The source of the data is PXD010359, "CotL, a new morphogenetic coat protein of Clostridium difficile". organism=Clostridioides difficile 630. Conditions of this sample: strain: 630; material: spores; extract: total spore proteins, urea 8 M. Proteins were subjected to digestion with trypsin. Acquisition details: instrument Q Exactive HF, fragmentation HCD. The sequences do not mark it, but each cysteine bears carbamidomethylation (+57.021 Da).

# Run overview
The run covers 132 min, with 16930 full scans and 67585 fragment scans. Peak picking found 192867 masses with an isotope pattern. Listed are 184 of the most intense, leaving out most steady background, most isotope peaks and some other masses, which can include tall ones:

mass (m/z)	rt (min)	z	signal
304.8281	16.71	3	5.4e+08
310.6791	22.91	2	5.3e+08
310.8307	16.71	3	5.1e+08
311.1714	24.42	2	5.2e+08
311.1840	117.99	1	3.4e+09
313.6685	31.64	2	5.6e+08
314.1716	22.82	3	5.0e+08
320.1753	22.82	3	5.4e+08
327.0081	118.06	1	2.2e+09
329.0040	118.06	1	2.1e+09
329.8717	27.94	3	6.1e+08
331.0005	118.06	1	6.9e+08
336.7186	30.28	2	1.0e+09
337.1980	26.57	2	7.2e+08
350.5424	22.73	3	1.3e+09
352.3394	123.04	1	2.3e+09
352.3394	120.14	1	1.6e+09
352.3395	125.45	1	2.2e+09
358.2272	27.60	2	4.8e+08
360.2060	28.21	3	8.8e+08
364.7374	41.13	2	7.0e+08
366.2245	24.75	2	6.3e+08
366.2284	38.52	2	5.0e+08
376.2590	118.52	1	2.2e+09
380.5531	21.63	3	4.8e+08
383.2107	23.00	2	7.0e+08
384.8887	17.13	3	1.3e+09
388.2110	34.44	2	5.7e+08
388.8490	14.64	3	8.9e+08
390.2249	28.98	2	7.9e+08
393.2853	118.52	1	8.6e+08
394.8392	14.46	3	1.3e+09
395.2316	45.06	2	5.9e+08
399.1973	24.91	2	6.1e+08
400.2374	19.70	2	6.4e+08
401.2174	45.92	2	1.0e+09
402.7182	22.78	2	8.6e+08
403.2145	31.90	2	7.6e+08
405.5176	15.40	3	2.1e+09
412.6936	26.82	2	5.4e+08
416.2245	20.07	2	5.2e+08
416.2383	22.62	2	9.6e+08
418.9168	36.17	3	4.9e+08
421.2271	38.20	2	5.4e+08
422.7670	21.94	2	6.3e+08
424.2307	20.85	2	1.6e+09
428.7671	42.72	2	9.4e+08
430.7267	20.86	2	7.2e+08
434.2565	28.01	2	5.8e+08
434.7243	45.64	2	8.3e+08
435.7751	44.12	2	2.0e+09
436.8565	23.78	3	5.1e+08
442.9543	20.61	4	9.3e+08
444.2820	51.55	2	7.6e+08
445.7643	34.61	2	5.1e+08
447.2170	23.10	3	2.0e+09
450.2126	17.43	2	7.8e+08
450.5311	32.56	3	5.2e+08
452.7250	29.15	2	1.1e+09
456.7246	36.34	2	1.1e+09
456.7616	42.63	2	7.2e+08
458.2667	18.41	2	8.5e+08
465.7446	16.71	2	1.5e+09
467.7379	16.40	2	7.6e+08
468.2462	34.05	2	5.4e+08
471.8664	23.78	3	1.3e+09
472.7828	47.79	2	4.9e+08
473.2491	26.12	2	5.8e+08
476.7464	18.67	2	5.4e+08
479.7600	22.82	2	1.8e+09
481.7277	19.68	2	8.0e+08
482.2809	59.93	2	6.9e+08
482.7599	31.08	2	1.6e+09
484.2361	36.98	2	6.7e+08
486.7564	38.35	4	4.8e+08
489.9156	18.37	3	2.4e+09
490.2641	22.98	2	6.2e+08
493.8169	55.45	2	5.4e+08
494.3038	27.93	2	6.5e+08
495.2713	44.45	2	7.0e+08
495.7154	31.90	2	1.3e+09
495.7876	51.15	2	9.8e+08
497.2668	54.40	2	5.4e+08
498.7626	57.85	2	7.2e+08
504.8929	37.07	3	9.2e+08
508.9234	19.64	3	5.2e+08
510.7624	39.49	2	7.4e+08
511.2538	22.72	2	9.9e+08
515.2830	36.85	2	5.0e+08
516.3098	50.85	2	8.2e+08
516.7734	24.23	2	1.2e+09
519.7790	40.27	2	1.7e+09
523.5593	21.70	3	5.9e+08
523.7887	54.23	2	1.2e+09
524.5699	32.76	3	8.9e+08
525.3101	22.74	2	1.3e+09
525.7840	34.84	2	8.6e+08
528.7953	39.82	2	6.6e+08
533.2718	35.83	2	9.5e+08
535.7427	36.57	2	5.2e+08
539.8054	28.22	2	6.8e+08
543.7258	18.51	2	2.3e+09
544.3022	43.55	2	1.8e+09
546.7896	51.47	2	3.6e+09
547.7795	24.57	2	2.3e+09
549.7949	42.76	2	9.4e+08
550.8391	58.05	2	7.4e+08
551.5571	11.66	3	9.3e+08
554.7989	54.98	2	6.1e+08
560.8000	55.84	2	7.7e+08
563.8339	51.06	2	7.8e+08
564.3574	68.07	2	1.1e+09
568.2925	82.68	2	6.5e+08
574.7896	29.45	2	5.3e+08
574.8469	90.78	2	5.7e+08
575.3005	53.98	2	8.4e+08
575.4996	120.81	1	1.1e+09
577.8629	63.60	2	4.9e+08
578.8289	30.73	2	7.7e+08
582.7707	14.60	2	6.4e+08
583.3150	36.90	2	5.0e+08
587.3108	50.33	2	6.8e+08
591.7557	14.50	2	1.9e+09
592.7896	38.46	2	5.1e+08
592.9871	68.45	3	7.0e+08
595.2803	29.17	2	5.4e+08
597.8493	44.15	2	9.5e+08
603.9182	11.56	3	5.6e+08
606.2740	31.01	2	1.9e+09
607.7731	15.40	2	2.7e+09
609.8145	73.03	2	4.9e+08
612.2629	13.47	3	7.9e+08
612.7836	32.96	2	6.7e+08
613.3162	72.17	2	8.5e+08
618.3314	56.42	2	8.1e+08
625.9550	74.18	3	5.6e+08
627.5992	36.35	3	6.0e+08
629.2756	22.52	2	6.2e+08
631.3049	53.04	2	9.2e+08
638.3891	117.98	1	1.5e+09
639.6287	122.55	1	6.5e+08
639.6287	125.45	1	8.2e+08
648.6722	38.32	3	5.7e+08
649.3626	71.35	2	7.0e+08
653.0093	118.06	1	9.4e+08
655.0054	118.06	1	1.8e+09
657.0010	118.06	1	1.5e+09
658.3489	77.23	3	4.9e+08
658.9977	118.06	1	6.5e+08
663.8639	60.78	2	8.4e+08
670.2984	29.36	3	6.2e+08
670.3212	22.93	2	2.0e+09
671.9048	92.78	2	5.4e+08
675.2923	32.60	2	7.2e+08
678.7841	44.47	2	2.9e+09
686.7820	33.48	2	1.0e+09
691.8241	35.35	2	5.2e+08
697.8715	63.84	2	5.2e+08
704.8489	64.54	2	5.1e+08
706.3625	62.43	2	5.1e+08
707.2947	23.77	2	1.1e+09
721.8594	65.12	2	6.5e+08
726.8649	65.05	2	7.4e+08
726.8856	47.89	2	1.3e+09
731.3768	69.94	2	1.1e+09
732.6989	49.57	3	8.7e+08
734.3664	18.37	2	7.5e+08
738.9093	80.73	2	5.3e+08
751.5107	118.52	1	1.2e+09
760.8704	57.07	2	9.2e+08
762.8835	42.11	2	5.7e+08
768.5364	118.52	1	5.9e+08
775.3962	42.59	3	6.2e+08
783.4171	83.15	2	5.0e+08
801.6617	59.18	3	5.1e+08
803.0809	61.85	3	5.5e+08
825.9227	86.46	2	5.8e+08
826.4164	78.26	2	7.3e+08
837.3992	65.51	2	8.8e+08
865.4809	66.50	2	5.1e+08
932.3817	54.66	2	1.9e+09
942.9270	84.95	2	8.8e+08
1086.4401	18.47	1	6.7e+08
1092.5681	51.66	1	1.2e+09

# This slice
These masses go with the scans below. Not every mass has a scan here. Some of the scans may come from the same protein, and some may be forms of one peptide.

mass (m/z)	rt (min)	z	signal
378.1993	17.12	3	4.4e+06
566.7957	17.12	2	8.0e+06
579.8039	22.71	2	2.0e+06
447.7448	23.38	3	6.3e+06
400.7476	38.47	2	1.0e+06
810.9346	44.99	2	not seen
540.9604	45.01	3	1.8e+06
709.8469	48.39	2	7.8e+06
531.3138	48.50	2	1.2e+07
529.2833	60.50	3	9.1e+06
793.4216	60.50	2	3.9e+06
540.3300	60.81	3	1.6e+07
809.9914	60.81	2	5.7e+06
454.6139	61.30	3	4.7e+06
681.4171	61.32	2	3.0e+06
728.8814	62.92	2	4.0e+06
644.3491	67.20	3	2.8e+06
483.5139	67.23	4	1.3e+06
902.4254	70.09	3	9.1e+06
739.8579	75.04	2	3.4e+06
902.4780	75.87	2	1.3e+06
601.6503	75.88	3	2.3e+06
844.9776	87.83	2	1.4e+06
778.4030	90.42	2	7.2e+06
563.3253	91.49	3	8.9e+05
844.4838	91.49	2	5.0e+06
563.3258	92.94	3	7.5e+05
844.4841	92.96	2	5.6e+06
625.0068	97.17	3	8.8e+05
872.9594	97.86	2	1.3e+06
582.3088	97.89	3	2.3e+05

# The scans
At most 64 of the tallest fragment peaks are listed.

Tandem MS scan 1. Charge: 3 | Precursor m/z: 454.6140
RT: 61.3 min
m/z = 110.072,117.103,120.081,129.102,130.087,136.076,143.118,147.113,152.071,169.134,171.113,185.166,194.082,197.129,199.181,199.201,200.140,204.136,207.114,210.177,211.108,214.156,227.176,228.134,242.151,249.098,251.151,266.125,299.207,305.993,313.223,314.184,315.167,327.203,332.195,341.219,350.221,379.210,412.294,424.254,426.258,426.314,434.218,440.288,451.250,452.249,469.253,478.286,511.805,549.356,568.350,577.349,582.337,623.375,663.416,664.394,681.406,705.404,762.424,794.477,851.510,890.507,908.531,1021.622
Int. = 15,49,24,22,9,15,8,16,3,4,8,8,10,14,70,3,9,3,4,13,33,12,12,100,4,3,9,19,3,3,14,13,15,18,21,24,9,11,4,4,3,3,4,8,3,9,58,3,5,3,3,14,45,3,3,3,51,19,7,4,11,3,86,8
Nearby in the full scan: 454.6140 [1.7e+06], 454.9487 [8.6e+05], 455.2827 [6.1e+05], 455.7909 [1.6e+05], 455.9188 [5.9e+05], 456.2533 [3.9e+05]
Annotation:
y1+: 147.113
y2+: 204.136
y3+: 332.195
y4+: 469.253
y5+: 582.337
y6+: 681.406
y8+: 851.510
y8++: 426.258
y9+: 908.531
y10+: 1021.622
b2+: 228.134
b3+: 341.219
b6+: 568.350
y1-H2O+: 129.102
y1-NH3+: 130.087
y3-H2O+: 314.184
y3-NH3+: 315.167
y12-NH3++: 623.375
b2-NH3+: 211.108
b7-H2O+: 663.416
a2+: 200.140
a3+: 313.223
int IG-CO: 143.118
int IG: 171.113
int LI-CO: 199.181
int QL-CO: 214.156
int LI: 227.176
int QL: 242.151
int IH: 251.151
int HQ: 266.125
int GGIV: 327.203
int VIH: 350.221
int IHQ: 379.210
immonium H: 110.072
ID: VQLIGGIVIHQGK
How sure: possible, 50%
Not ruled out: VQLIGGIVLHQGK - possible, 50%
These differ only by I and L, which have the same mass.
Source protein: Protein translocase subunit SecA 2 (secA2, Q183M9)

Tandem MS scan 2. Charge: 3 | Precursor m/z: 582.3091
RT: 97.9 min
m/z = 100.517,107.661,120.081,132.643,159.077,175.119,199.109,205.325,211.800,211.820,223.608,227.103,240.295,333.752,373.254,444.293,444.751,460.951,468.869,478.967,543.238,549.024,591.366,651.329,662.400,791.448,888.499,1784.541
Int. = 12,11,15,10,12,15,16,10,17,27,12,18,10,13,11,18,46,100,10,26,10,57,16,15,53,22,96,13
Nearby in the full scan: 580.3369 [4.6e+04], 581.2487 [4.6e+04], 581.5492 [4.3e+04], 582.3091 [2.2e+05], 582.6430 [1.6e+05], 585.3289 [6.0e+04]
Annotation:
y1+: 175.119
y3+: 373.254
y4+: 444.293
y5+: 591.366
y6+: 662.400
y7+: 791.448
y8+: 888.499
y8++: 444.751
a2+: 159.077
int PE-CO: 199.109
int PE: 227.103
immonium F: 120.081
ID: GETLDDILPEAFAVVR
How sure: probable, 90%
Not ruled out: none
Source protein: Protein translocase subunit SecA 2 (secA2, Q183M9)

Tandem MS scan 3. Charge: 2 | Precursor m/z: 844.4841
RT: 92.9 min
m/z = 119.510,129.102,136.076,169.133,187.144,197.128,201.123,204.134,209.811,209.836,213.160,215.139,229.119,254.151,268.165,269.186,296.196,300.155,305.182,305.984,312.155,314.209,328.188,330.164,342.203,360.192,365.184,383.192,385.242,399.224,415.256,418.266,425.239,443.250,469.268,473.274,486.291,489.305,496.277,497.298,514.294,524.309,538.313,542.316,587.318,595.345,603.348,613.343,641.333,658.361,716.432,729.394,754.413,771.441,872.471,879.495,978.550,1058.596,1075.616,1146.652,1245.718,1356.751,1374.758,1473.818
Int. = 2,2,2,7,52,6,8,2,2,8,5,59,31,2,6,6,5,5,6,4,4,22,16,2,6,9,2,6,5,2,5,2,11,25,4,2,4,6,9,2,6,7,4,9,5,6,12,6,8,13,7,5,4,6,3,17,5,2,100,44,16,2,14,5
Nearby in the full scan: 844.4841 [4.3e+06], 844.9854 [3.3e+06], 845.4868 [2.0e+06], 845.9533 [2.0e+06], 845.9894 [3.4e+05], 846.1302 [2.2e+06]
Annotation:
y2+: 204.134
y3+: 305.182
y4+: 418.266
y5+: 489.305
y6+: 603.348
y7+: 716.432
y8+: 879.495
y9+: 978.550
y10+: 1075.616
y10++: 538.313
y11+: 1146.652
y12+: 1245.718
y13+: 1374.758
y14+: 1473.818
b2+: 215.139
b3+: 314.209
b4+: 443.250
b5+: 542.316
y1-H2O+: 129.102
y10-NH3+: 1058.596
y13-H2O+: 1356.751
b2-H2O+: 197.128
b3-H2O+: 296.196
b4-H2O+: 425.239
b5-H2O+: 524.309
b6-H2O+: 595.345
a2+: 187.144
a4+: 415.256
int VE-CO: 201.123
int LV: 213.160
int VE: 229.119
int VAP: 268.165
int EVA: 300.155
int VEV: 328.188
int LVE: 342.203
int PVY: 360.192
int VEVA: 399.224
int PVYL: 473.274
int PVYLN: 587.318
immonium Y: 136.076
ID: TLVEVAPVYLNALTGK
How sure: confident, 99%
Not ruled out: none
Source protein: Protein translocase subunit SecA 2 (secA2, Q183M9)

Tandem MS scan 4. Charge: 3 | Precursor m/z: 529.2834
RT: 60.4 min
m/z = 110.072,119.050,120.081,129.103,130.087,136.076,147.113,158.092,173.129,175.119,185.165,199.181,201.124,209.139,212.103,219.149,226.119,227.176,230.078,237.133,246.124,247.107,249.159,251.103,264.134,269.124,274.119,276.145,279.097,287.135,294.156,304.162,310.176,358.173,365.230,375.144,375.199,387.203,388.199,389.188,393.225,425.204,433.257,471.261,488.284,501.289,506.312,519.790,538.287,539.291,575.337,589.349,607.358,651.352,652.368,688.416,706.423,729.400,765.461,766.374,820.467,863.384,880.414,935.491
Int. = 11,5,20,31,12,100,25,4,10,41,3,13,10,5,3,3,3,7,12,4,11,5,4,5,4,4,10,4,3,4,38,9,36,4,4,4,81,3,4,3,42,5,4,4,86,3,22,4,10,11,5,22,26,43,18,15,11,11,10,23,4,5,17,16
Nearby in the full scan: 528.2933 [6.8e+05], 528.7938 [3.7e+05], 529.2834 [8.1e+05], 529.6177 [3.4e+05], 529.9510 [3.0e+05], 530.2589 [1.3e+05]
Annotation:
y1+: 175.119
y2+: 304.162
y3+: 375.199
y4+: 488.284
y5+: 651.352
y6+: 766.374
y7+: 880.414
b3+: 294.156
b4+: 393.225
b5+: 506.312
b6+: 607.358
b7+: 706.423
b8+: 820.467
b9+: 935.491
y1-NH3+: 158.092
y2-NH3+: 287.135
y3-NH3+: 358.173
y4-NH3+: 471.261
y7-NH3+: 863.384
b3-H2O+: 276.145
b6-H2O+: 589.349
b7-H2O+: 688.416
a2+: 129.103
a4+: 365.230
int TV-CO: 173.129
int TV: 201.124
int VH-CO: 209.139
int ND: 230.078
int VH: 237.133
int DY-CO: 251.103
int DY: 279.097
immonium H: 110.072
immonium Y: 136.076
ID: GVHVITVNDYLAER
How sure: confident, 99%
Not ruled out: none
Source protein: Protein translocase subunit SecA 2 (secA2, Q183M9)

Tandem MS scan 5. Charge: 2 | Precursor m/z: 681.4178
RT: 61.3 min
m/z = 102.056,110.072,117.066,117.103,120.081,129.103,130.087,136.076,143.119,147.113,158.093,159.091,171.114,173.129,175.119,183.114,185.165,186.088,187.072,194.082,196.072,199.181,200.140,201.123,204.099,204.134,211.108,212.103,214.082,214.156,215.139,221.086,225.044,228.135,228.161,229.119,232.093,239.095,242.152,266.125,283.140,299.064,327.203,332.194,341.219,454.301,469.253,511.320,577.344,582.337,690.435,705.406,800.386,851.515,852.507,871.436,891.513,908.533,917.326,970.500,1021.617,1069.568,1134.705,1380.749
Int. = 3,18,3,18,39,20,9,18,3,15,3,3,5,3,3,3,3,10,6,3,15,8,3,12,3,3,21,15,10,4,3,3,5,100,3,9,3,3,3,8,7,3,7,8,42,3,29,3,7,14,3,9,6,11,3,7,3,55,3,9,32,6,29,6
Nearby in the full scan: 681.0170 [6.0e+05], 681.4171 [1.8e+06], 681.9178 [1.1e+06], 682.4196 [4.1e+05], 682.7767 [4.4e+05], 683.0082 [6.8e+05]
Annotation:
y1+: 147.113
y2+: 204.134
y3+: 332.194
y4+: 469.253
y5+: 582.337
y8+: 851.515
y9+: 908.533
y10+: 1021.617
y11+: 1134.705
b2+: 228.135
b3+: 341.219
b4+: 454.301
b5+: 511.320
y1-H2O+: 129.103
y1-NH3+: 130.087
y9-NH3+: 891.513
b2-NH3+: 211.108
a2+: 200.140
int IG-CO: 143.119
int QG-CO: 158.093
int IG: 171.114
int QG: 186.088
int QL-CO: 214.156
int QL: 242.152
int HQ: 266.125
int GGIV: 327.203
immonium H: 110.072
ID: VQLIGGIVIHQGK
How sure: possible, 50%
Not ruled out: VQLIGGIVLHQGK - possible, 50%
These differ only by I and L, which have the same mass.
Source protein: Protein translocase subunit SecA 2 (secA2, Q183M9)

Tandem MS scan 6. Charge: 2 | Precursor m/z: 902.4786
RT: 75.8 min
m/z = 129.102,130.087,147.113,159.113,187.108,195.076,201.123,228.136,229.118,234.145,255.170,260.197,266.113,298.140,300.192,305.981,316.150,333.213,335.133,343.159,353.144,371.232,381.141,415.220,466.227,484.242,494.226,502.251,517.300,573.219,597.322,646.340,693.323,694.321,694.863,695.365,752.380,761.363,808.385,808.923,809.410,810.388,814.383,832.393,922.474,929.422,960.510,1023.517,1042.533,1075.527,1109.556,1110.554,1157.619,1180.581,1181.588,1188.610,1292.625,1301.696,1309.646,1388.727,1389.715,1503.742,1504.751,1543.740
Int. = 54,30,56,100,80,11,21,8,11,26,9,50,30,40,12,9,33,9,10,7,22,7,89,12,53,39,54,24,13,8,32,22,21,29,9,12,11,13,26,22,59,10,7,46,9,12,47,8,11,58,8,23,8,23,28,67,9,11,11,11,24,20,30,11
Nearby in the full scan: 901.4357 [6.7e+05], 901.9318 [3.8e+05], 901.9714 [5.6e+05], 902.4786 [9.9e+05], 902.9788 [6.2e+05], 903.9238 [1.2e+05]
Annotation:
y1+: 147.113
y2+: 260.197
y4+: 517.300
y5+: 646.340
y6+: 761.363
y8+: 960.510
y9+: 1075.527
y10+: 1188.610
y11+: 1301.696
y12+: 1388.727
y12++: 694.863
y13+: 1503.742
y13++: 752.380
y14++: 808.923
b2+: 187.108
b3+: 300.192
b4+: 415.220
b5+: 502.251
b14+: 1543.740
y1-H2O+: 129.102
y1-NH3+: 130.087
y3-H2O+: 371.232
b5-H2O+: 484.242
b6-H2O+: 597.322
a2+: 159.113
int SI: 201.123
int ID: 229.118
int IDS-H2O: 298.140
int IDS: 316.150
y12++ isotope: 695.365
y13+ isotope: 1504.751
ID: SVIDSILDKADEQEIK via the M+1 peak
How sure: confident, 99%
Not ruled out: none
Source protein: Protein translocase subunit SecA 2 (secA2, Q183M9)

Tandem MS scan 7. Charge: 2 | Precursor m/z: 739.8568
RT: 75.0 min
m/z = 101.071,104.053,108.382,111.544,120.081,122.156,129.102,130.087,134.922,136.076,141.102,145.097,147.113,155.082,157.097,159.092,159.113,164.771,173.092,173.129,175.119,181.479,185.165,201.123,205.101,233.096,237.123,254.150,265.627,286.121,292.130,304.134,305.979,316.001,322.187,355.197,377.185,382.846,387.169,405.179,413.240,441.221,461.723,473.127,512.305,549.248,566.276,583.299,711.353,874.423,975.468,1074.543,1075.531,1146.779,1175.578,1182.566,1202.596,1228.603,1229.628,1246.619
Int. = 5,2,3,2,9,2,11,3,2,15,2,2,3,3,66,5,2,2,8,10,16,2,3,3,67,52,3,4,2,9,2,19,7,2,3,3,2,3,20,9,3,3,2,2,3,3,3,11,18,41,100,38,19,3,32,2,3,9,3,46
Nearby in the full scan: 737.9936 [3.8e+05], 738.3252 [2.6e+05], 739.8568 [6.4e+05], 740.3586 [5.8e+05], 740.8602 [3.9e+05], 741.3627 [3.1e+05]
Annotation:
y1+: 175.119
y2+: 322.187
y4+: 583.299
y5+: 711.353
y6+: 874.423
y7+: 975.468
y8+: 1074.543
y9+: 1175.578
y10+: 1246.619
b2+: 233.096
b3+: 304.134
b4+: 405.179
y4-NH3+: 566.276
y10-H2O+: 1228.603
b3-H2O+: 286.121
b4-H2O+: 387.169
a2+: 205.101
a4+: 377.185
int AT-CO: 145.097
int AT-H2O: 155.082
int AT: 173.092
int TV-CO: 173.129
int TV: 201.123
int YQ: 292.130
immonium Q: 101.071
immonium M: 104.053
immonium F: 120.081
immonium Y: 136.076
ID: TMATVTYQNFFR
How sure: confident, 99%
Not ruled out: none
Source protein: Protein translocase subunit SecA 2 (secA2, Q183M9)

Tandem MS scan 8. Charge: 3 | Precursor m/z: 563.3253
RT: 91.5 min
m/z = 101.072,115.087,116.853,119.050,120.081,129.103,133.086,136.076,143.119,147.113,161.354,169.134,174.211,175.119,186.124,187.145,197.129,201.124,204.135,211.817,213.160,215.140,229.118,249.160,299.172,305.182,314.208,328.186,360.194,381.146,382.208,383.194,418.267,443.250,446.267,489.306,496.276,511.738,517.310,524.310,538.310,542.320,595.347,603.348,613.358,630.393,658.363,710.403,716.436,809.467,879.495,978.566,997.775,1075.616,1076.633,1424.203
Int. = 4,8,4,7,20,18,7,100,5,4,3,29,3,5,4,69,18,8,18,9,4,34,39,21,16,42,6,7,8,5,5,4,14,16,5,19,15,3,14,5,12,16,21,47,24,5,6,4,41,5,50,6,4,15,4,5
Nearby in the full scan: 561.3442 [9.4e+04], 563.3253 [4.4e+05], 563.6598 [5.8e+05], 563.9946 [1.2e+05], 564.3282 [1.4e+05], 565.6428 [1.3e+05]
Same neutral mass as scan 3, in a different charge state. The peaks in common include that scan's y4+, y5+, y6+, y7+, y8+, y9+, y10+ and y10++.
Annotation:
y1+: 147.113
y2+: 204.135
y3+: 305.182
y4+: 418.267
y5+: 489.306
y6+: 603.348
y7+: 716.436
y8+: 879.495
y9+: 978.566
y10+: 1075.616
y10++: 538.310
b2+: 215.140
b3+: 314.208
b4+: 443.250
b5+: 542.320
b6+: 613.358
b7+: 710.403
y1-H2O+: 129.103
y2-H2O+: 186.124
y4-NH3++: 201.124
b2-H2O+: 197.129
b5-H2O+: 524.310
b6-H2O+: 595.347
a2+: 187.145
int LV: 213.160
int VE: 229.118
int LNA: 299.172
int VEV: 328.186
int PVY: 360.194
immonium Y: 136.076
ID: TLVEVAPVYLNALTGK
How sure: confident, 99%
Not ruled out: none
Source protein: Protein translocase subunit SecA 2 (secA2, Q183M9)

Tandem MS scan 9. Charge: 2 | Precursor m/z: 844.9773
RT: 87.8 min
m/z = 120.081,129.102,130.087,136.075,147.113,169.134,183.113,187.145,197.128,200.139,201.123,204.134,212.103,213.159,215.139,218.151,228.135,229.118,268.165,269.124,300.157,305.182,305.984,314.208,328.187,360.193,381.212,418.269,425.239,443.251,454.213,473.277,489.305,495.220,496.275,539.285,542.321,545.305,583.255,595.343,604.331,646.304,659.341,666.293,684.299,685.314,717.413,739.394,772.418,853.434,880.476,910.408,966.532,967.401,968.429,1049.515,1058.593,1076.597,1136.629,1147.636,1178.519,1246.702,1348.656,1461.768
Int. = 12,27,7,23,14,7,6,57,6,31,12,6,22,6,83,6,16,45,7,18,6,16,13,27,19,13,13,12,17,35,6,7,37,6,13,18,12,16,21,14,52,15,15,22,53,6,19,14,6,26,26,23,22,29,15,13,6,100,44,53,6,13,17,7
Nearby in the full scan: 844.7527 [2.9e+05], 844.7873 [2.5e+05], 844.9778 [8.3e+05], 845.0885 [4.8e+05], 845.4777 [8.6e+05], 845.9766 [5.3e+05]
Compared with scan 8, the neutral mass is about 0.99 Da heavier. Recurring here: scan 8's b3+, b4+, b5+, y1+, y2+, y3+, y4+ and y5+. Moved by the same mass: that scan's y6+ to 604.331, y7+ to 717.413, y8+ to 880.476, y10+ to 1076.597.
Annotation:
y1+: 147.113
y2+: 204.134
y3+: 305.182
y4+: 418.269
y5+: 489.305
y6+: 604.331
y7+: 717.413
y8+: 880.476
y10+: 1076.597
y11+: 1147.636
y12+: 1246.702
b2+: 215.139
b3+: 314.208
b4+: 443.251
b5+: 542.321
y1-H2O+: 129.102
y1-NH3+: 130.087
y10-H2O+: 1058.593
b2-H2O+: 197.128
b4-H2O+: 425.239
b6-H2O+: 595.343
a2+: 187.145
int VE-CO: 201.123
int LV: 213.159
int VE: 229.118
int VAP: 268.165
int EVA: 300.157
int VEV: 328.187
int PVY: 360.193
int PVYL: 473.277
int PVYLN(+0.98)A: 659.341
immonium Y: 136.075
ID: TLVEVAPVYLN(+0.98)ALTGK
How sure: confident, 99%
Not ruled out: none
Source protein: Protein translocase subunit SecA 2 (secA2, Q183M9)

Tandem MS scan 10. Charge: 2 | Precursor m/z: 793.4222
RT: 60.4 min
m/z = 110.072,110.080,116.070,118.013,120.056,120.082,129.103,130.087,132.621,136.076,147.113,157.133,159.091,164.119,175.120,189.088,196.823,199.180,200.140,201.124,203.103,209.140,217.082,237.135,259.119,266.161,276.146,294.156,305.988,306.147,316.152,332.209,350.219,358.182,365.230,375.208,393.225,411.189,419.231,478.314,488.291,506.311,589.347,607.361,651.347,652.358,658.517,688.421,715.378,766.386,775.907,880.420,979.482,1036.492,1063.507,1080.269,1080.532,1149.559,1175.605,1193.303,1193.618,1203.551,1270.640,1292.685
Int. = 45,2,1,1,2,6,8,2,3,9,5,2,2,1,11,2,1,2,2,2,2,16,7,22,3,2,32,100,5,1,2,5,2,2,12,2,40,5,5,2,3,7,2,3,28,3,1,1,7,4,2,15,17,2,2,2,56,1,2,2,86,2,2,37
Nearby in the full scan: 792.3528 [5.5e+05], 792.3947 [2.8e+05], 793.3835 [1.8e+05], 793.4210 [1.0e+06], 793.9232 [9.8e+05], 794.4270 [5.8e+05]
The same neutral mass as scan 4, in a different charge state and at about the same time. Shared peaks include that scan's b3+, b4+, b5+, b6+, y1+, y4+, y5+ and y7+.
Annotation:
y1+: 175.120
y4+: 488.291
y5+: 651.347
y7+: 880.420
y8+: 979.482
y9+: 1080.532
y10+: 1193.618
y11+: 1292.685
y12++: 715.378
b3+: 294.156
b4+: 393.225
b5+: 506.311
b6+: 607.361
y9-NH3+: 1063.507
y10-H2O+: 1175.605
b3-H2O+: 276.146
b6-H2O+: 589.347
b7-H2O+: 688.421
a2+: 129.103
a3+: 266.161
a4+: 365.230
a5+: 478.314
int TV: 201.124
int VH-CO: 209.140
int VH: 237.135
int HVI: 350.219
immonium H: 110.072
immonium Y: 136.076
ID: GVHVITVNDYLAER
How sure: confident, 99%
Not ruled out: none
Source protein: Protein translocase subunit SecA 2 (secA2, Q183M9)

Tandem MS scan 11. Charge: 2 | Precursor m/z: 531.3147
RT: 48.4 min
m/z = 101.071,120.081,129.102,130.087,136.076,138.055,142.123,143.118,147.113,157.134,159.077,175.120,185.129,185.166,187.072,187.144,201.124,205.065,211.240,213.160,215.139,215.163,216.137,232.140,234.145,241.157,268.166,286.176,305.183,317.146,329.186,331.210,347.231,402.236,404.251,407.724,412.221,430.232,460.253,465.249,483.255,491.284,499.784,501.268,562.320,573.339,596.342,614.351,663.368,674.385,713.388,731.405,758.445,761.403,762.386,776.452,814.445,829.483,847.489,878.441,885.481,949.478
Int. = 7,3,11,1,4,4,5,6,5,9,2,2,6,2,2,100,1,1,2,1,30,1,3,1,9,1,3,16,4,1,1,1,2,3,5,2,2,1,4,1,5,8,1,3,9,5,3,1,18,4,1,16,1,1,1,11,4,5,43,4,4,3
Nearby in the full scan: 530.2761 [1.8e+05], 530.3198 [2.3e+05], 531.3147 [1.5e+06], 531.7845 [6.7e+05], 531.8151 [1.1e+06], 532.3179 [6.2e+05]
Annotation:
y1+: 147.113
y2+: 234.145
y3+: 347.231
y4+: 404.251
y5+: 491.284
y6+: 562.320
y7+: 663.368
y8+: 776.452
y9+: 847.489
b2+: 215.139
b3+: 286.176
y1-H2O+: 129.102
y1-NH3+: 130.087
y2-H2O+: 216.137
y8-H2O+: 758.445
y9-H2O+: 829.483
b3-H2O+: 268.166
a2+: 187.144
int IA-CO: 157.134
int AS: 159.077
int IA: 185.129
int IS: 201.124
int TASG: 317.146
ID: TIALTASGISK
How sure: possible, 50%
Not ruled out: TIALTASGLSK - possible, 50%
These differ only by I and L, which have the same mass.
Source protein: Protein translocase subunit SecA 2 (secA2, Q183M9)

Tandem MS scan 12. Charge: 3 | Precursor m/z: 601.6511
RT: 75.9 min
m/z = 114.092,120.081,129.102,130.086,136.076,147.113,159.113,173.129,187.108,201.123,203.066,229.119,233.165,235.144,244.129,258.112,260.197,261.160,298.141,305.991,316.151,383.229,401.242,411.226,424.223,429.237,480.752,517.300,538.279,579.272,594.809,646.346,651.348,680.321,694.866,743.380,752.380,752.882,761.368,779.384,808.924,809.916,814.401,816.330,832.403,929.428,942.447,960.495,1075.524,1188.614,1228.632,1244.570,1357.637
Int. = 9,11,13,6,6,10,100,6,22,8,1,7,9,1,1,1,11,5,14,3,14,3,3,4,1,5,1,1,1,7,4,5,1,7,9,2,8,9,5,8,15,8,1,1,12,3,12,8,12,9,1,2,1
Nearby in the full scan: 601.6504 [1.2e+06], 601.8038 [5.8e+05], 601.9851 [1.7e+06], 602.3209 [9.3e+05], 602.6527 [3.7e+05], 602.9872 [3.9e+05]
Annotation:
y1+: 147.113
y2+: 260.197
y4+: 517.300
y5+: 646.346
y6+: 761.368
y7+: 832.403
y8+: 960.495
y8++: 480.752
y9+: 1075.524
y10+: 1188.614
y10++: 594.809
y11++: 651.348
y12++: 694.866
y13++: 752.380
y14++: 808.924
b2+: 187.108
y1-H2O+: 129.102
y1-NH3+: 130.086
y7-H2O+: 814.401
y13-H2O++: 743.380
a2+: 159.113
int SI-CO: 173.129
int SI: 201.123
int DS: 203.066
int ID: 229.119
int DK: 244.129
int IDS-H2O: 298.141
int IDS: 316.151
int IDSI: 429.237
y13++ isotope: 752.882
ID: SVIDSILDKADEQEIK
How sure: confident, 99%
Not ruled out: none
Source protein: Protein translocase subunit SecA 2 (secA2, Q183M9)

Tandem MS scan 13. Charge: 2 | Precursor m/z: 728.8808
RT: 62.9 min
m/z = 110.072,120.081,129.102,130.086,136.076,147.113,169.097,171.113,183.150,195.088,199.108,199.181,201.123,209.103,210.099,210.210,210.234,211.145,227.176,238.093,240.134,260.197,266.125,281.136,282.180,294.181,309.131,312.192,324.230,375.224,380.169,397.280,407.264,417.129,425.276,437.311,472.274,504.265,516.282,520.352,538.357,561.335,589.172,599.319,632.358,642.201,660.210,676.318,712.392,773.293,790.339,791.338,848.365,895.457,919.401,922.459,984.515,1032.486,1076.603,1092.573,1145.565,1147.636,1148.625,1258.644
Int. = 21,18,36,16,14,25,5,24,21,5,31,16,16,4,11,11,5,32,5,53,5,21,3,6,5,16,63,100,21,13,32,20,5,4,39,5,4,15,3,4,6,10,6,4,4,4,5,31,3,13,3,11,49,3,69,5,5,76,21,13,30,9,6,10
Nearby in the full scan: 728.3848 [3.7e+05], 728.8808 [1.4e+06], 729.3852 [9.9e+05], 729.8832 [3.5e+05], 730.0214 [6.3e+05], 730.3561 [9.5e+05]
Annotation:
y1+: 147.113
y2+: 260.197
y3+: 375.224
y4+: 504.265
y6+: 676.318
y7+: 791.338
y8+: 848.365
y9+: 919.401
y10+: 1032.486
y11+: 1145.565
y12+: 1258.644
b2+: 199.108
b3+: 312.192
b4+: 425.276
b5+: 538.357
y1-H2O+: 129.102
y1-NH3+: 130.086
b3-H2O+: 294.181
b4-H2O+: 407.264
b5-H2O+: 520.352
a2+: 171.113
a4+: 397.280
int PL-CO: 183.150
int LI-CO: 199.181
int PL: 211.145
int LI: 227.176
int PLI: 324.230
int DGDE: 417.129
int PLII: 437.311
ID: TPLIIAGDGDEDLK
How sure: confident, 99%
Not ruled out: none
Source protein: Protein translocase subunit SecA 2 (secA2, Q183M9)

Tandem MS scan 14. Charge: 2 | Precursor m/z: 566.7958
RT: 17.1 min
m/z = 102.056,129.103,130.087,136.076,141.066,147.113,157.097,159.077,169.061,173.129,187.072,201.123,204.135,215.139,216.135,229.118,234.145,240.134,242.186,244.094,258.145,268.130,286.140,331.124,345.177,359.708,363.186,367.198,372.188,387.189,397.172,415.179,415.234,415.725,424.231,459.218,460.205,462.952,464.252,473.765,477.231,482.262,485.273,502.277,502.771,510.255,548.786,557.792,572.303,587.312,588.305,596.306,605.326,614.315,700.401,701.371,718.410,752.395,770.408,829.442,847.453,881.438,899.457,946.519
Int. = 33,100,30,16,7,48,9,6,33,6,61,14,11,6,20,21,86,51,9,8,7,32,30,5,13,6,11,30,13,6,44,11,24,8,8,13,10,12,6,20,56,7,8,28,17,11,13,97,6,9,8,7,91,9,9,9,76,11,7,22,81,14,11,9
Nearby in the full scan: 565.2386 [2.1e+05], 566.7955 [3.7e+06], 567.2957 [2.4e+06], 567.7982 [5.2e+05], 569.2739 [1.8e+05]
Annotation:
y1+: 147.113
y2+: 234.145
y3+: 363.186
y4+: 477.231
y5+: 605.326
y6+: 718.410
y6++: 359.708
y7+: 847.453
y7++: 424.231
y8+: 946.519
y8++: 473.765
y9++: 502.277
b2+: 187.072
b3+: 286.140
b4+: 415.179
b7+: 770.408
y1-H2O+: 129.103
y1-NH3+: 130.087
y2-H2O+: 216.135
y3-H2O+: 345.177
y4-H2O+: 459.218
y4-NH3+: 460.205
y5-H2O+: 587.312
y5-NH3+: 588.305
y6-H2O+: 700.401
y7-H2O+: 829.442
b2-H2O+: 169.061
b3-H2O+: 268.130
b4-H2O+: 397.172
b5-H2O+: 510.255
b7-H2O+: 752.395
b8-H2O+: 881.438
a1+: 102.056
a2+: 159.077
a3+: 258.145
a4+: 387.189
precursor-H2O++: 557.792
int GV: 157.097
int VE-CO: 201.123
int VE: 229.118
int IK: 242.186
int NE: 244.094
int NES: 331.124
int KNE: 372.188
int EIKN: 485.273
ID: EGVEIKNESK
How sure: confident, 99%
Not ruled out: none
Source protein: Protein translocase subunit SecA 2 (secA2, Q183M9)

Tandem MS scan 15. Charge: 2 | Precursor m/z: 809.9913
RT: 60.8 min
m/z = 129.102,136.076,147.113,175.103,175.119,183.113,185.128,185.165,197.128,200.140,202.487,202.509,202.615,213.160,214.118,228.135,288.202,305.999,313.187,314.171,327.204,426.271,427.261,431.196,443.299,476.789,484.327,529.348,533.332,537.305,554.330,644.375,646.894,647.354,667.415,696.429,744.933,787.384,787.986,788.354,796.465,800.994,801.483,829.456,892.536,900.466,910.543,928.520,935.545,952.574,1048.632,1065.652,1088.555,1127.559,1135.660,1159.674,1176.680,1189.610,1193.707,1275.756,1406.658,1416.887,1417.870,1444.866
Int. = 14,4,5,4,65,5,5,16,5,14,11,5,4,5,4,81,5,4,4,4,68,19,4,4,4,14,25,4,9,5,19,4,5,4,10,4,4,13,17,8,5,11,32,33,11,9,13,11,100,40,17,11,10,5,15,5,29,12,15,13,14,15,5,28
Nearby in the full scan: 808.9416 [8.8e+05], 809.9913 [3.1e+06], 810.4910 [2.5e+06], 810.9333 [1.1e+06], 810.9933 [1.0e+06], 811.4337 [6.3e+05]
Annotation:
y1+: 175.119
y2+: 288.202
y4+: 484.327
y8+: 952.574
y8++: 476.789
y9+: 1065.652
y9++: 533.332
y10+: 1193.707
y11++: 646.894
y12++: 696.429
b2+: 228.135
b3+: 327.204
b4+: 426.271
b5+: 554.330
b6+: 667.415
b10+: 1135.660
b13+: 1444.866
y8-NH3+: 935.545
y9-NH3+: 1048.632
y10-NH3+: 1176.680
y11-NH3+: 1275.756
y13-NH3++: 744.933
b5-NH3+: 537.305
a2+: 200.140
precursor-H2O++: 800.994
precursor-NH3++: 801.483
int VI-CO: 185.165
int PV: 197.128
int VI: 213.160
int NV: 214.118
int NVV: 313.187
ID: LNVVQIPTNRPVIR
How sure: confident, 99%
Not ruled out: none
Source protein: Protein translocase subunit SecA 2 (secA2, Q183M9)

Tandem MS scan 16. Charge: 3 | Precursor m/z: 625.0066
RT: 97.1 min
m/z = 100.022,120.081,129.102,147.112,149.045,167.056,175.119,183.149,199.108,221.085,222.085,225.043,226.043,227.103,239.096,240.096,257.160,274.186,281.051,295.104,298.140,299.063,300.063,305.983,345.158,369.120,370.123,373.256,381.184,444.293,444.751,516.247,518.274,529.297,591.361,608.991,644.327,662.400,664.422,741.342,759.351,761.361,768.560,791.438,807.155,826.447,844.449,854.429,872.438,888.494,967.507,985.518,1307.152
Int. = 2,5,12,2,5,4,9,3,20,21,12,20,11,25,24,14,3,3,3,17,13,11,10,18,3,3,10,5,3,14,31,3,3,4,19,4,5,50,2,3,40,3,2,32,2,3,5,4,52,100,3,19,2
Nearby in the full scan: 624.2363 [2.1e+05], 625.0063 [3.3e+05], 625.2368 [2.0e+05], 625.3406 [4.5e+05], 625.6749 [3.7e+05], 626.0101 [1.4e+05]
Against scan 2, the neutral mass is about 128.09 Da heavier. The peaks in common include scan 2's y1+, y3+, y4+, y5+, y6+, y7+, y8+ and y8++.
Annotation:
y1+: 175.119
y2+: 274.186
y3+: 373.256
y4+: 444.293
y5+: 591.361
y6+: 662.400
y7+: 791.438
y8+: 888.494
y8++: 444.751
y15++: 844.449
b5+: 529.297
b6+: 644.327
b7+: 759.351
b8+: 872.438
b9+: 985.518
y2-NH3+: 257.160
b3-NH3+: 298.140
b7-H2O+: 741.342
b8-H2O+: 854.429
b9-H2O+: 967.507
int PE-CO: 199.108
int PE: 227.103
int PEAFA: 516.247
immonium F: 120.081
ID: KGETLDDILPEAFAVVR
How sure: confident, 99%
Not ruled out: none
Source protein: Protein translocase subunit SecA 2 (secA2, Q183M9)

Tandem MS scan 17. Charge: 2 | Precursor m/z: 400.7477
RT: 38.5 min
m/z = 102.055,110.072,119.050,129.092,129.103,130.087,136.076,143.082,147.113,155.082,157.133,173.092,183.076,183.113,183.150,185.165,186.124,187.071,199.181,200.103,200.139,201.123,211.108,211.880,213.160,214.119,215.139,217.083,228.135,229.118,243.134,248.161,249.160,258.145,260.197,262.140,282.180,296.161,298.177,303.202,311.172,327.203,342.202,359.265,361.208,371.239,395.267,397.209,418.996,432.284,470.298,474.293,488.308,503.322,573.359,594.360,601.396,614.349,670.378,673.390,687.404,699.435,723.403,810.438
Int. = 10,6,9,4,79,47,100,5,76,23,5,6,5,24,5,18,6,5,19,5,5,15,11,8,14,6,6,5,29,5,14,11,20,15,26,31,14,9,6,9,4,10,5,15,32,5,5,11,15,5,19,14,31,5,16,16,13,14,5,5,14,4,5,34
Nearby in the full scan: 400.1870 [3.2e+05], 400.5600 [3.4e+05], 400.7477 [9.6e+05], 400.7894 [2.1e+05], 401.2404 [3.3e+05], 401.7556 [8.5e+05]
Annotation:
y1+: 147.113
y2+: 262.140
y3+: 361.208
y4+: 474.293
y5+: 573.359
y6+: 687.404
b2+: 228.135
b3+: 327.203
y1-H2O+: 129.103
y1-NH3+: 130.087
y6-NH3+: 670.378
b2-NH3+: 211.108
a2+: 200.139
ID: LNVIVDK
How sure: confident, 99%
Not ruled out: none
Source protein: Protein translocase subunit SecA 2 (secA2, Q183M9)
Probable second peptide in the scan: YLISEYKGVK (3+, m/z 400.56): y3+ 303.202, y5+ 594.360, y6+ 723.403, y7+ 810.438

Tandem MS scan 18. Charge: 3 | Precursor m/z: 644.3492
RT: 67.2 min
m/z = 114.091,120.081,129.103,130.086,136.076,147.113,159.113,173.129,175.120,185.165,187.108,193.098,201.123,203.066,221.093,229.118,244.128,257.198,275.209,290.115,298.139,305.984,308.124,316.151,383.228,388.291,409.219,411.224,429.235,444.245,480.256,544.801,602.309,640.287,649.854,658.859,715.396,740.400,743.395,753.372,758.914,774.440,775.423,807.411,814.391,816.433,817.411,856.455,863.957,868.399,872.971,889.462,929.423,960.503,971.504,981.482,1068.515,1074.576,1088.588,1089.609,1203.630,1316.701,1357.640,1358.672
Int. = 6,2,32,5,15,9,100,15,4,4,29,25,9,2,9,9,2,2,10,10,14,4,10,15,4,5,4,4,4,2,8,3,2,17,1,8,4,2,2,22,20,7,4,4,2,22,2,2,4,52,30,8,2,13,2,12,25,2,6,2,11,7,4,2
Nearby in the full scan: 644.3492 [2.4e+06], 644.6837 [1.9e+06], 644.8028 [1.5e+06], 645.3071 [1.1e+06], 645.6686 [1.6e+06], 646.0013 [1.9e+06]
Compared with scan 12, this peptide measures about 128.09 Da heavier. Recurring here: that scan's b2+ and y1+. Shifted by that mass: that scan's y2+ to 388.291 (y3+ here), y5+ to 774.440 (y6+ here), y6+ to 889.462 (y7+ here), y7+ to 960.503 (y8+ here), y8+ to 1088.588 (y9+ here).
Annotation:
y1+: 147.113
y2+: 275.209
y3+: 388.291
y6+: 774.440
y7+: 889.462
y8+: 960.503
y9+: 1088.588
y9++: 544.801
y10+: 1203.630
y10++: 602.309
y11+: 1316.701
y11++: 658.859
y12++: 715.396
y13++: 758.914
y14++: 816.433
y15++: 872.971
b2+: 187.108
y1-H2O+: 129.103
y1-NH3+: 130.086
y2-H2O+: 257.198
y11-H2O++: 649.854
y14-H2O++: 807.411
y15-H2O++: 863.957
a2+: 159.113
int SI-CO: 173.129
int SI: 201.123
int DS: 203.066
int ID: 229.118
int DK: 244.128
int IDS-H2O: 298.139
int IDS: 316.151
int IDSI: 429.235
ID: SVIDSILDKADEQEIKK
How sure: confident, 99%
Not ruled out: none
Source protein: Protein translocase subunit SecA 2 (secA2, Q183M9)
Probable second peptide in the scan: GYSIDLCAYAR (2+, m/z 644.80): y1+ 175.120, b2+ 221.093, b3+ 308.124, y3+ 409.219, y4+ 480.256, y5+ 640.287, y6+ 753.372, y7+ 868.399, y8+ 981.482, y9+ 1068.515

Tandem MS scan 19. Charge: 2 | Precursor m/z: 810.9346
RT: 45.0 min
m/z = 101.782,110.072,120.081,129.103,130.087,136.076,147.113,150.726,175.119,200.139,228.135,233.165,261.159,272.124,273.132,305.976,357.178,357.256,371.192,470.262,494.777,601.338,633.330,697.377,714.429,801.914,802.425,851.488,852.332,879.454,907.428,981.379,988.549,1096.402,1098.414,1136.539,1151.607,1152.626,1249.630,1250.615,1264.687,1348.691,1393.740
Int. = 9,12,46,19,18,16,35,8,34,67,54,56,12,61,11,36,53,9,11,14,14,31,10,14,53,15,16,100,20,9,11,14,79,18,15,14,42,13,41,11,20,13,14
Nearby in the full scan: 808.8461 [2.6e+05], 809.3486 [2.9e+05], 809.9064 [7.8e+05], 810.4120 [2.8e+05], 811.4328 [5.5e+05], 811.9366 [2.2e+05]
Annotation:
y1+: 175.119
y5+: 601.338
y6+: 714.429
y7+: 851.488
y8+: 988.549
y8++: 494.777
y9+: 1151.607
y10+: 1264.687
y11+: 1393.740
y11++: 697.377
b2+: 228.135
b3+: 357.178
b4+: 470.262
b5+: 633.330
a2+: 200.139
precursor-NH3++: 802.425
immonium H: 110.072
immonium Y: 136.076
ID: NIELYHHINQALR
How sure: confident, 99%
Not ruled out: none
Source protein: Protein translocase subunit SecA 2 (secA2, Q183M9)

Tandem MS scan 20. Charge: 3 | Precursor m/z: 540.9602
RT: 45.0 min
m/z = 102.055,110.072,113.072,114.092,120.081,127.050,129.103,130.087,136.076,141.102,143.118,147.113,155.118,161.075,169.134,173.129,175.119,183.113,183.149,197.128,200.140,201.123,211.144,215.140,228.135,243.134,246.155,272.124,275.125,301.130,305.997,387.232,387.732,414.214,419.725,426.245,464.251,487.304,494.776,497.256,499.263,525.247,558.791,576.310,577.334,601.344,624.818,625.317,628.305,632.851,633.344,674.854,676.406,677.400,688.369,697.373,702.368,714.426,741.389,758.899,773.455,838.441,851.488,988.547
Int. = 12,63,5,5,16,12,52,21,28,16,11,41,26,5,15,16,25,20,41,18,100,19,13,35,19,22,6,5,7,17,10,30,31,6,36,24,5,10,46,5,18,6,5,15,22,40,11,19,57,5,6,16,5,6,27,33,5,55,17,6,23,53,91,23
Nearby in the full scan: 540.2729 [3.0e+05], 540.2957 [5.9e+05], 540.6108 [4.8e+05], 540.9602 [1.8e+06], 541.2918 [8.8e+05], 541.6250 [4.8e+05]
Same neutral mass as scan 19, at another charge and at about the same time. The peaks in common include scan 19's b2+, y1+, y5+, y6+, y7+, y8+, y8++ and y11++.
Annotation:
y1+: 175.119
y4+: 487.304
y5+: 601.344
y6+: 714.426
y7+: 851.488
y7++: 426.245
y8+: 988.547
y8++: 494.776
y9++: 576.310
y10++: 632.851
y11++: 697.373
b2+: 228.135
y11-H2O++: 688.369
a2+: 200.140
int IE-CO: 215.140
int IE: 243.134
int HH: 275.125
int YH: 301.130
int LYH: 414.214
immonium E: 102.055
immonium H: 110.072
immonium Y: 136.076
ID: NIELYHHINQALR
How sure: confident, 99%
Not ruled out: none
Source protein: Protein translocase subunit SecA 2 (secA2, Q183M9)

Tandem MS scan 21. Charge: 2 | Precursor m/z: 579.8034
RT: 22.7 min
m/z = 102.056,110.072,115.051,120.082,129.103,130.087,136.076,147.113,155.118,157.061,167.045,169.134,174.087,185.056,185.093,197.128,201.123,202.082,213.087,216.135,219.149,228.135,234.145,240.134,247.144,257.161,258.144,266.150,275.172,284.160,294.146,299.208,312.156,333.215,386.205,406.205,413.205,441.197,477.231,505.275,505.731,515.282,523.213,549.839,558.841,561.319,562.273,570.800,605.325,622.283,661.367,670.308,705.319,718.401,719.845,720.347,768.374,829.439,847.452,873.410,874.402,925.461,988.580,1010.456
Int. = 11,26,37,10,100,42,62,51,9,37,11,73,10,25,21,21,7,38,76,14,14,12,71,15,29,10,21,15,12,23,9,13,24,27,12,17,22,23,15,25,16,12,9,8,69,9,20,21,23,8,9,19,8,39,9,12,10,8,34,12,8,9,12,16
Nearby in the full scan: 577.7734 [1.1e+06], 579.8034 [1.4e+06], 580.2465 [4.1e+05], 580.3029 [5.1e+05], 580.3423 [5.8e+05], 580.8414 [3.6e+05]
Relative to scan 14, this peptide measures about 26.02 Da heavier. Recurring here: that scan's y1+, y2+, y4+, y5+ and y7+. Moved by the same mass: scan 14's b2+ to 213.087, b3+ to 312.156, b4+ to 441.197.
Annotation:
y1+: 147.113
y2+: 234.145
y4+: 477.231
y5+: 605.325
y7+: 847.452
b2+: 213.087
b3+: 312.156
b4+: 441.197
b8+: 925.461
y1-H2O+: 129.103
y1-NH3+: 130.087
y2-H2O+: 216.135
y7-H2O+: 829.439
b3-H2O+: 294.146
a2+: 185.093
a3+: 284.160
a4+: 413.205
precursor-H2O++: 570.800
immonium E: 102.056
ID: (+26.02)-EGVEIKNESK
How sure: possible, 60%
Not ruled out: none
Source protein: Protein translocase subunit SecA 2 (secA2, Q183M9), if the peptide is right

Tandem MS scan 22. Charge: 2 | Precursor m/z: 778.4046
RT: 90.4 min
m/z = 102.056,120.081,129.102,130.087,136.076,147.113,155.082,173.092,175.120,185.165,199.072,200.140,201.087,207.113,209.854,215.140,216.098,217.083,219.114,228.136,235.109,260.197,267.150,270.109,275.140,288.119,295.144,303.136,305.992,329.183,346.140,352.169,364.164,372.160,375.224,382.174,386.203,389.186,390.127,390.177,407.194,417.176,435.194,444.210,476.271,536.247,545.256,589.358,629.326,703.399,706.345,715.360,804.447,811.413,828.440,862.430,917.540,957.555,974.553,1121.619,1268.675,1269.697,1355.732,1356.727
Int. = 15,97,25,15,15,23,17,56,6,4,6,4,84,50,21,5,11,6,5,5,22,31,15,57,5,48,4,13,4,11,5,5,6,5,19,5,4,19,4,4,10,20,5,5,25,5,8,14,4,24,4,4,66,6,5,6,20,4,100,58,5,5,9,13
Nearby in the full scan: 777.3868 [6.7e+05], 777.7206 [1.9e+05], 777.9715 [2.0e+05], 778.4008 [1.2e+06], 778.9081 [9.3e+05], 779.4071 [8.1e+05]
Annotation:
y1+: 147.113
y2+: 260.197
y3+: 375.224
y4+: 476.271
y5+: 589.358
y6+: 703.399
y7+: 804.447
y8+: 917.540
y9+: 974.553
y10+: 1121.619
y12+: 1355.732
b2+: 201.087
b3+: 288.119
y1-H2O+: 129.102
y1-NH3+: 130.087
b3-H2O+: 270.109
b4-H2O+: 417.176
a2+: 173.092
int ES-H2O: 199.072
int NL-CO: 200.140
int SF-CO: 207.113
int IT: 215.140
int TN: 216.098
int ES: 217.083
int NL: 228.136
int SF: 235.109
int FF-CO: 267.150
int FF: 295.144
int ITN: 329.183
int FFG: 352.169
int SFF-H2O: 364.164
int SFF: 382.174
int GITN: 386.203
int NLTD: 444.210
immonium E: 102.056
immonium F: 120.081
y12+ isotope: 1356.727
ID: AESFFGITNLTDIK
How sure: confident, 99%
Not ruled out: none
Source protein: Protein translocase subunit SecA 2 (secA2, Q183M9)

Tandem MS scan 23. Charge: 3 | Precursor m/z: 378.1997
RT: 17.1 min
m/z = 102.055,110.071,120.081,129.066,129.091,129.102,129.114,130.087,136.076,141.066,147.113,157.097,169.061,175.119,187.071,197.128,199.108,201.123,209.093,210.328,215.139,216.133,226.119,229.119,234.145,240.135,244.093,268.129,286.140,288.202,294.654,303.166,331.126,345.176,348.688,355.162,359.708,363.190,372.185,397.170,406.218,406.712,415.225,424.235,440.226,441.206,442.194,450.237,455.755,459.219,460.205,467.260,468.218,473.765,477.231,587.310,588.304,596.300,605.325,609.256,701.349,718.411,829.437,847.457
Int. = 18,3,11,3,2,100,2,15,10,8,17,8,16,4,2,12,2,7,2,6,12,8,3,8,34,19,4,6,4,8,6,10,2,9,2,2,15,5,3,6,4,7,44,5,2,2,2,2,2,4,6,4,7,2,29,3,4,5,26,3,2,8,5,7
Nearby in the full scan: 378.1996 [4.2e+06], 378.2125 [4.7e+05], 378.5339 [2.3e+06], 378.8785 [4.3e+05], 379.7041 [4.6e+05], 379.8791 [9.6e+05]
The same neutral mass as scan 14, in a different charge state and at about the same time. The peaks in common include that scan's y3+, y4+, y5+, y6+, y6++, y7+, y7++ and y8++.
Annotation:
y1+: 147.113
y2+: 234.145
y3+: 363.190
y4+: 477.231
y5+: 605.325
y5++: 303.166
y6+: 718.411
y6++: 359.708
y7+: 847.457
y7++: 424.235
y8++: 473.765
b2+: 187.071
b3+: 286.140
y1-H2O+: 129.102
y1-NH3+: 130.087
y2-H2O+: 216.133
y3-H2O+: 345.176
y4-H2O+: 459.219
y4-NH3+: 460.205
y5-H2O+: 587.310
y5-NH3+: 588.304
y5-NH3++: 294.654
y7-H2O+: 829.437
y7-H2O++: 415.225
b2-H2O+: 169.061
b3-H2O+: 268.129
b4-H2O+: 397.170
a1+: 102.055
int GV: 157.097
int VE-CO: 201.123
int VE: 229.119
int NE: 244.093
int NES: 331.126
ID: EGVEIKNESK
How sure: confident, 99%
Not ruled out: none
Source protein: Protein translocase subunit SecA 2 (secA2, Q183M9)

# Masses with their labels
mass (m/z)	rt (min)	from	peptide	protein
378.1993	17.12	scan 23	EGVEIKNESK	secA2
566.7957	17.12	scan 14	EGVEIKNESK	secA2
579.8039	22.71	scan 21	(+26.02)-EGVEIKNESK (uncertain)	secA2, if the peptide is right
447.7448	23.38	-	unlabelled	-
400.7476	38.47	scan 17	LNVIVDK	secA2
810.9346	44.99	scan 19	NIELYHHINQALR	secA2
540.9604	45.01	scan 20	NIELYHHINQALR	secA2
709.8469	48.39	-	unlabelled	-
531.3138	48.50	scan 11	TIALTASGISK (I or L uncertain)	secA2
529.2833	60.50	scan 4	GVHVITVNDYLAER	secA2
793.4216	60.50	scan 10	GVHVITVNDYLAER	secA2
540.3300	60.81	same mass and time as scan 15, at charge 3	LNVVQIPTNRPVIR	secA2
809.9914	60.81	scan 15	LNVVQIPTNRPVIR	secA2
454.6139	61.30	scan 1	VQLIGGIVIHQGK (I or L uncertain)	secA2
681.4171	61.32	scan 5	VQLIGGIVIHQGK (I or L uncertain)	secA2
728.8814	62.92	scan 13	TPLIIAGDGDEDLK	secA2
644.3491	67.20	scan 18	SVIDSILDKADEQEIKK	secA2
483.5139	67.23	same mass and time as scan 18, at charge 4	SVIDSILDKADEQEIKK	secA2
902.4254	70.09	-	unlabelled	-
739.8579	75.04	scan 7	TMATVTYQNFFR	secA2
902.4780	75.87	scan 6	SVIDSILDKADEQEIK via the M+1 peak	secA2
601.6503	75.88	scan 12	SVIDSILDKADEQEIK	secA2
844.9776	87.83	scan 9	TLVEVAPVYLN(+0.98)ALTGK	secA2
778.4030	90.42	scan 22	AESFFGITNLTDIK	secA2
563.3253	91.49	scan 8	TLVEVAPVYLNALTGK	secA2
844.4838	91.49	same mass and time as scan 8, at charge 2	TLVEVAPVYLNALTGK	secA2
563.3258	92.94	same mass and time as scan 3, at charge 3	TLVEVAPVYLNALTGK	secA2
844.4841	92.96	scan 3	TLVEVAPVYLNALTGK	secA2
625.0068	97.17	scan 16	KGETLDDILPEAFAVVR	secA2
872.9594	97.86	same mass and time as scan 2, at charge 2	GETLDDILPEAFAVVR	secA2
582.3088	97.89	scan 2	GETLDDILPEAFAVVR	secA2

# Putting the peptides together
- Scans 1, 2, 3, 4, 5, 6, 7, 8, 9, 10, 11, 12, 13, 14, 15, 16, 17, 18, 19, 20, 22 and 23: 15 peptides of Protein translocase subunit SecA 2 (secA2, Q183M9). These scans cover residues 2-25, 54-70, 84-96, 107-136, 219-232, 257-294, 340-361 and 386-399 of its 781 residues. Scan 21 may belong here too.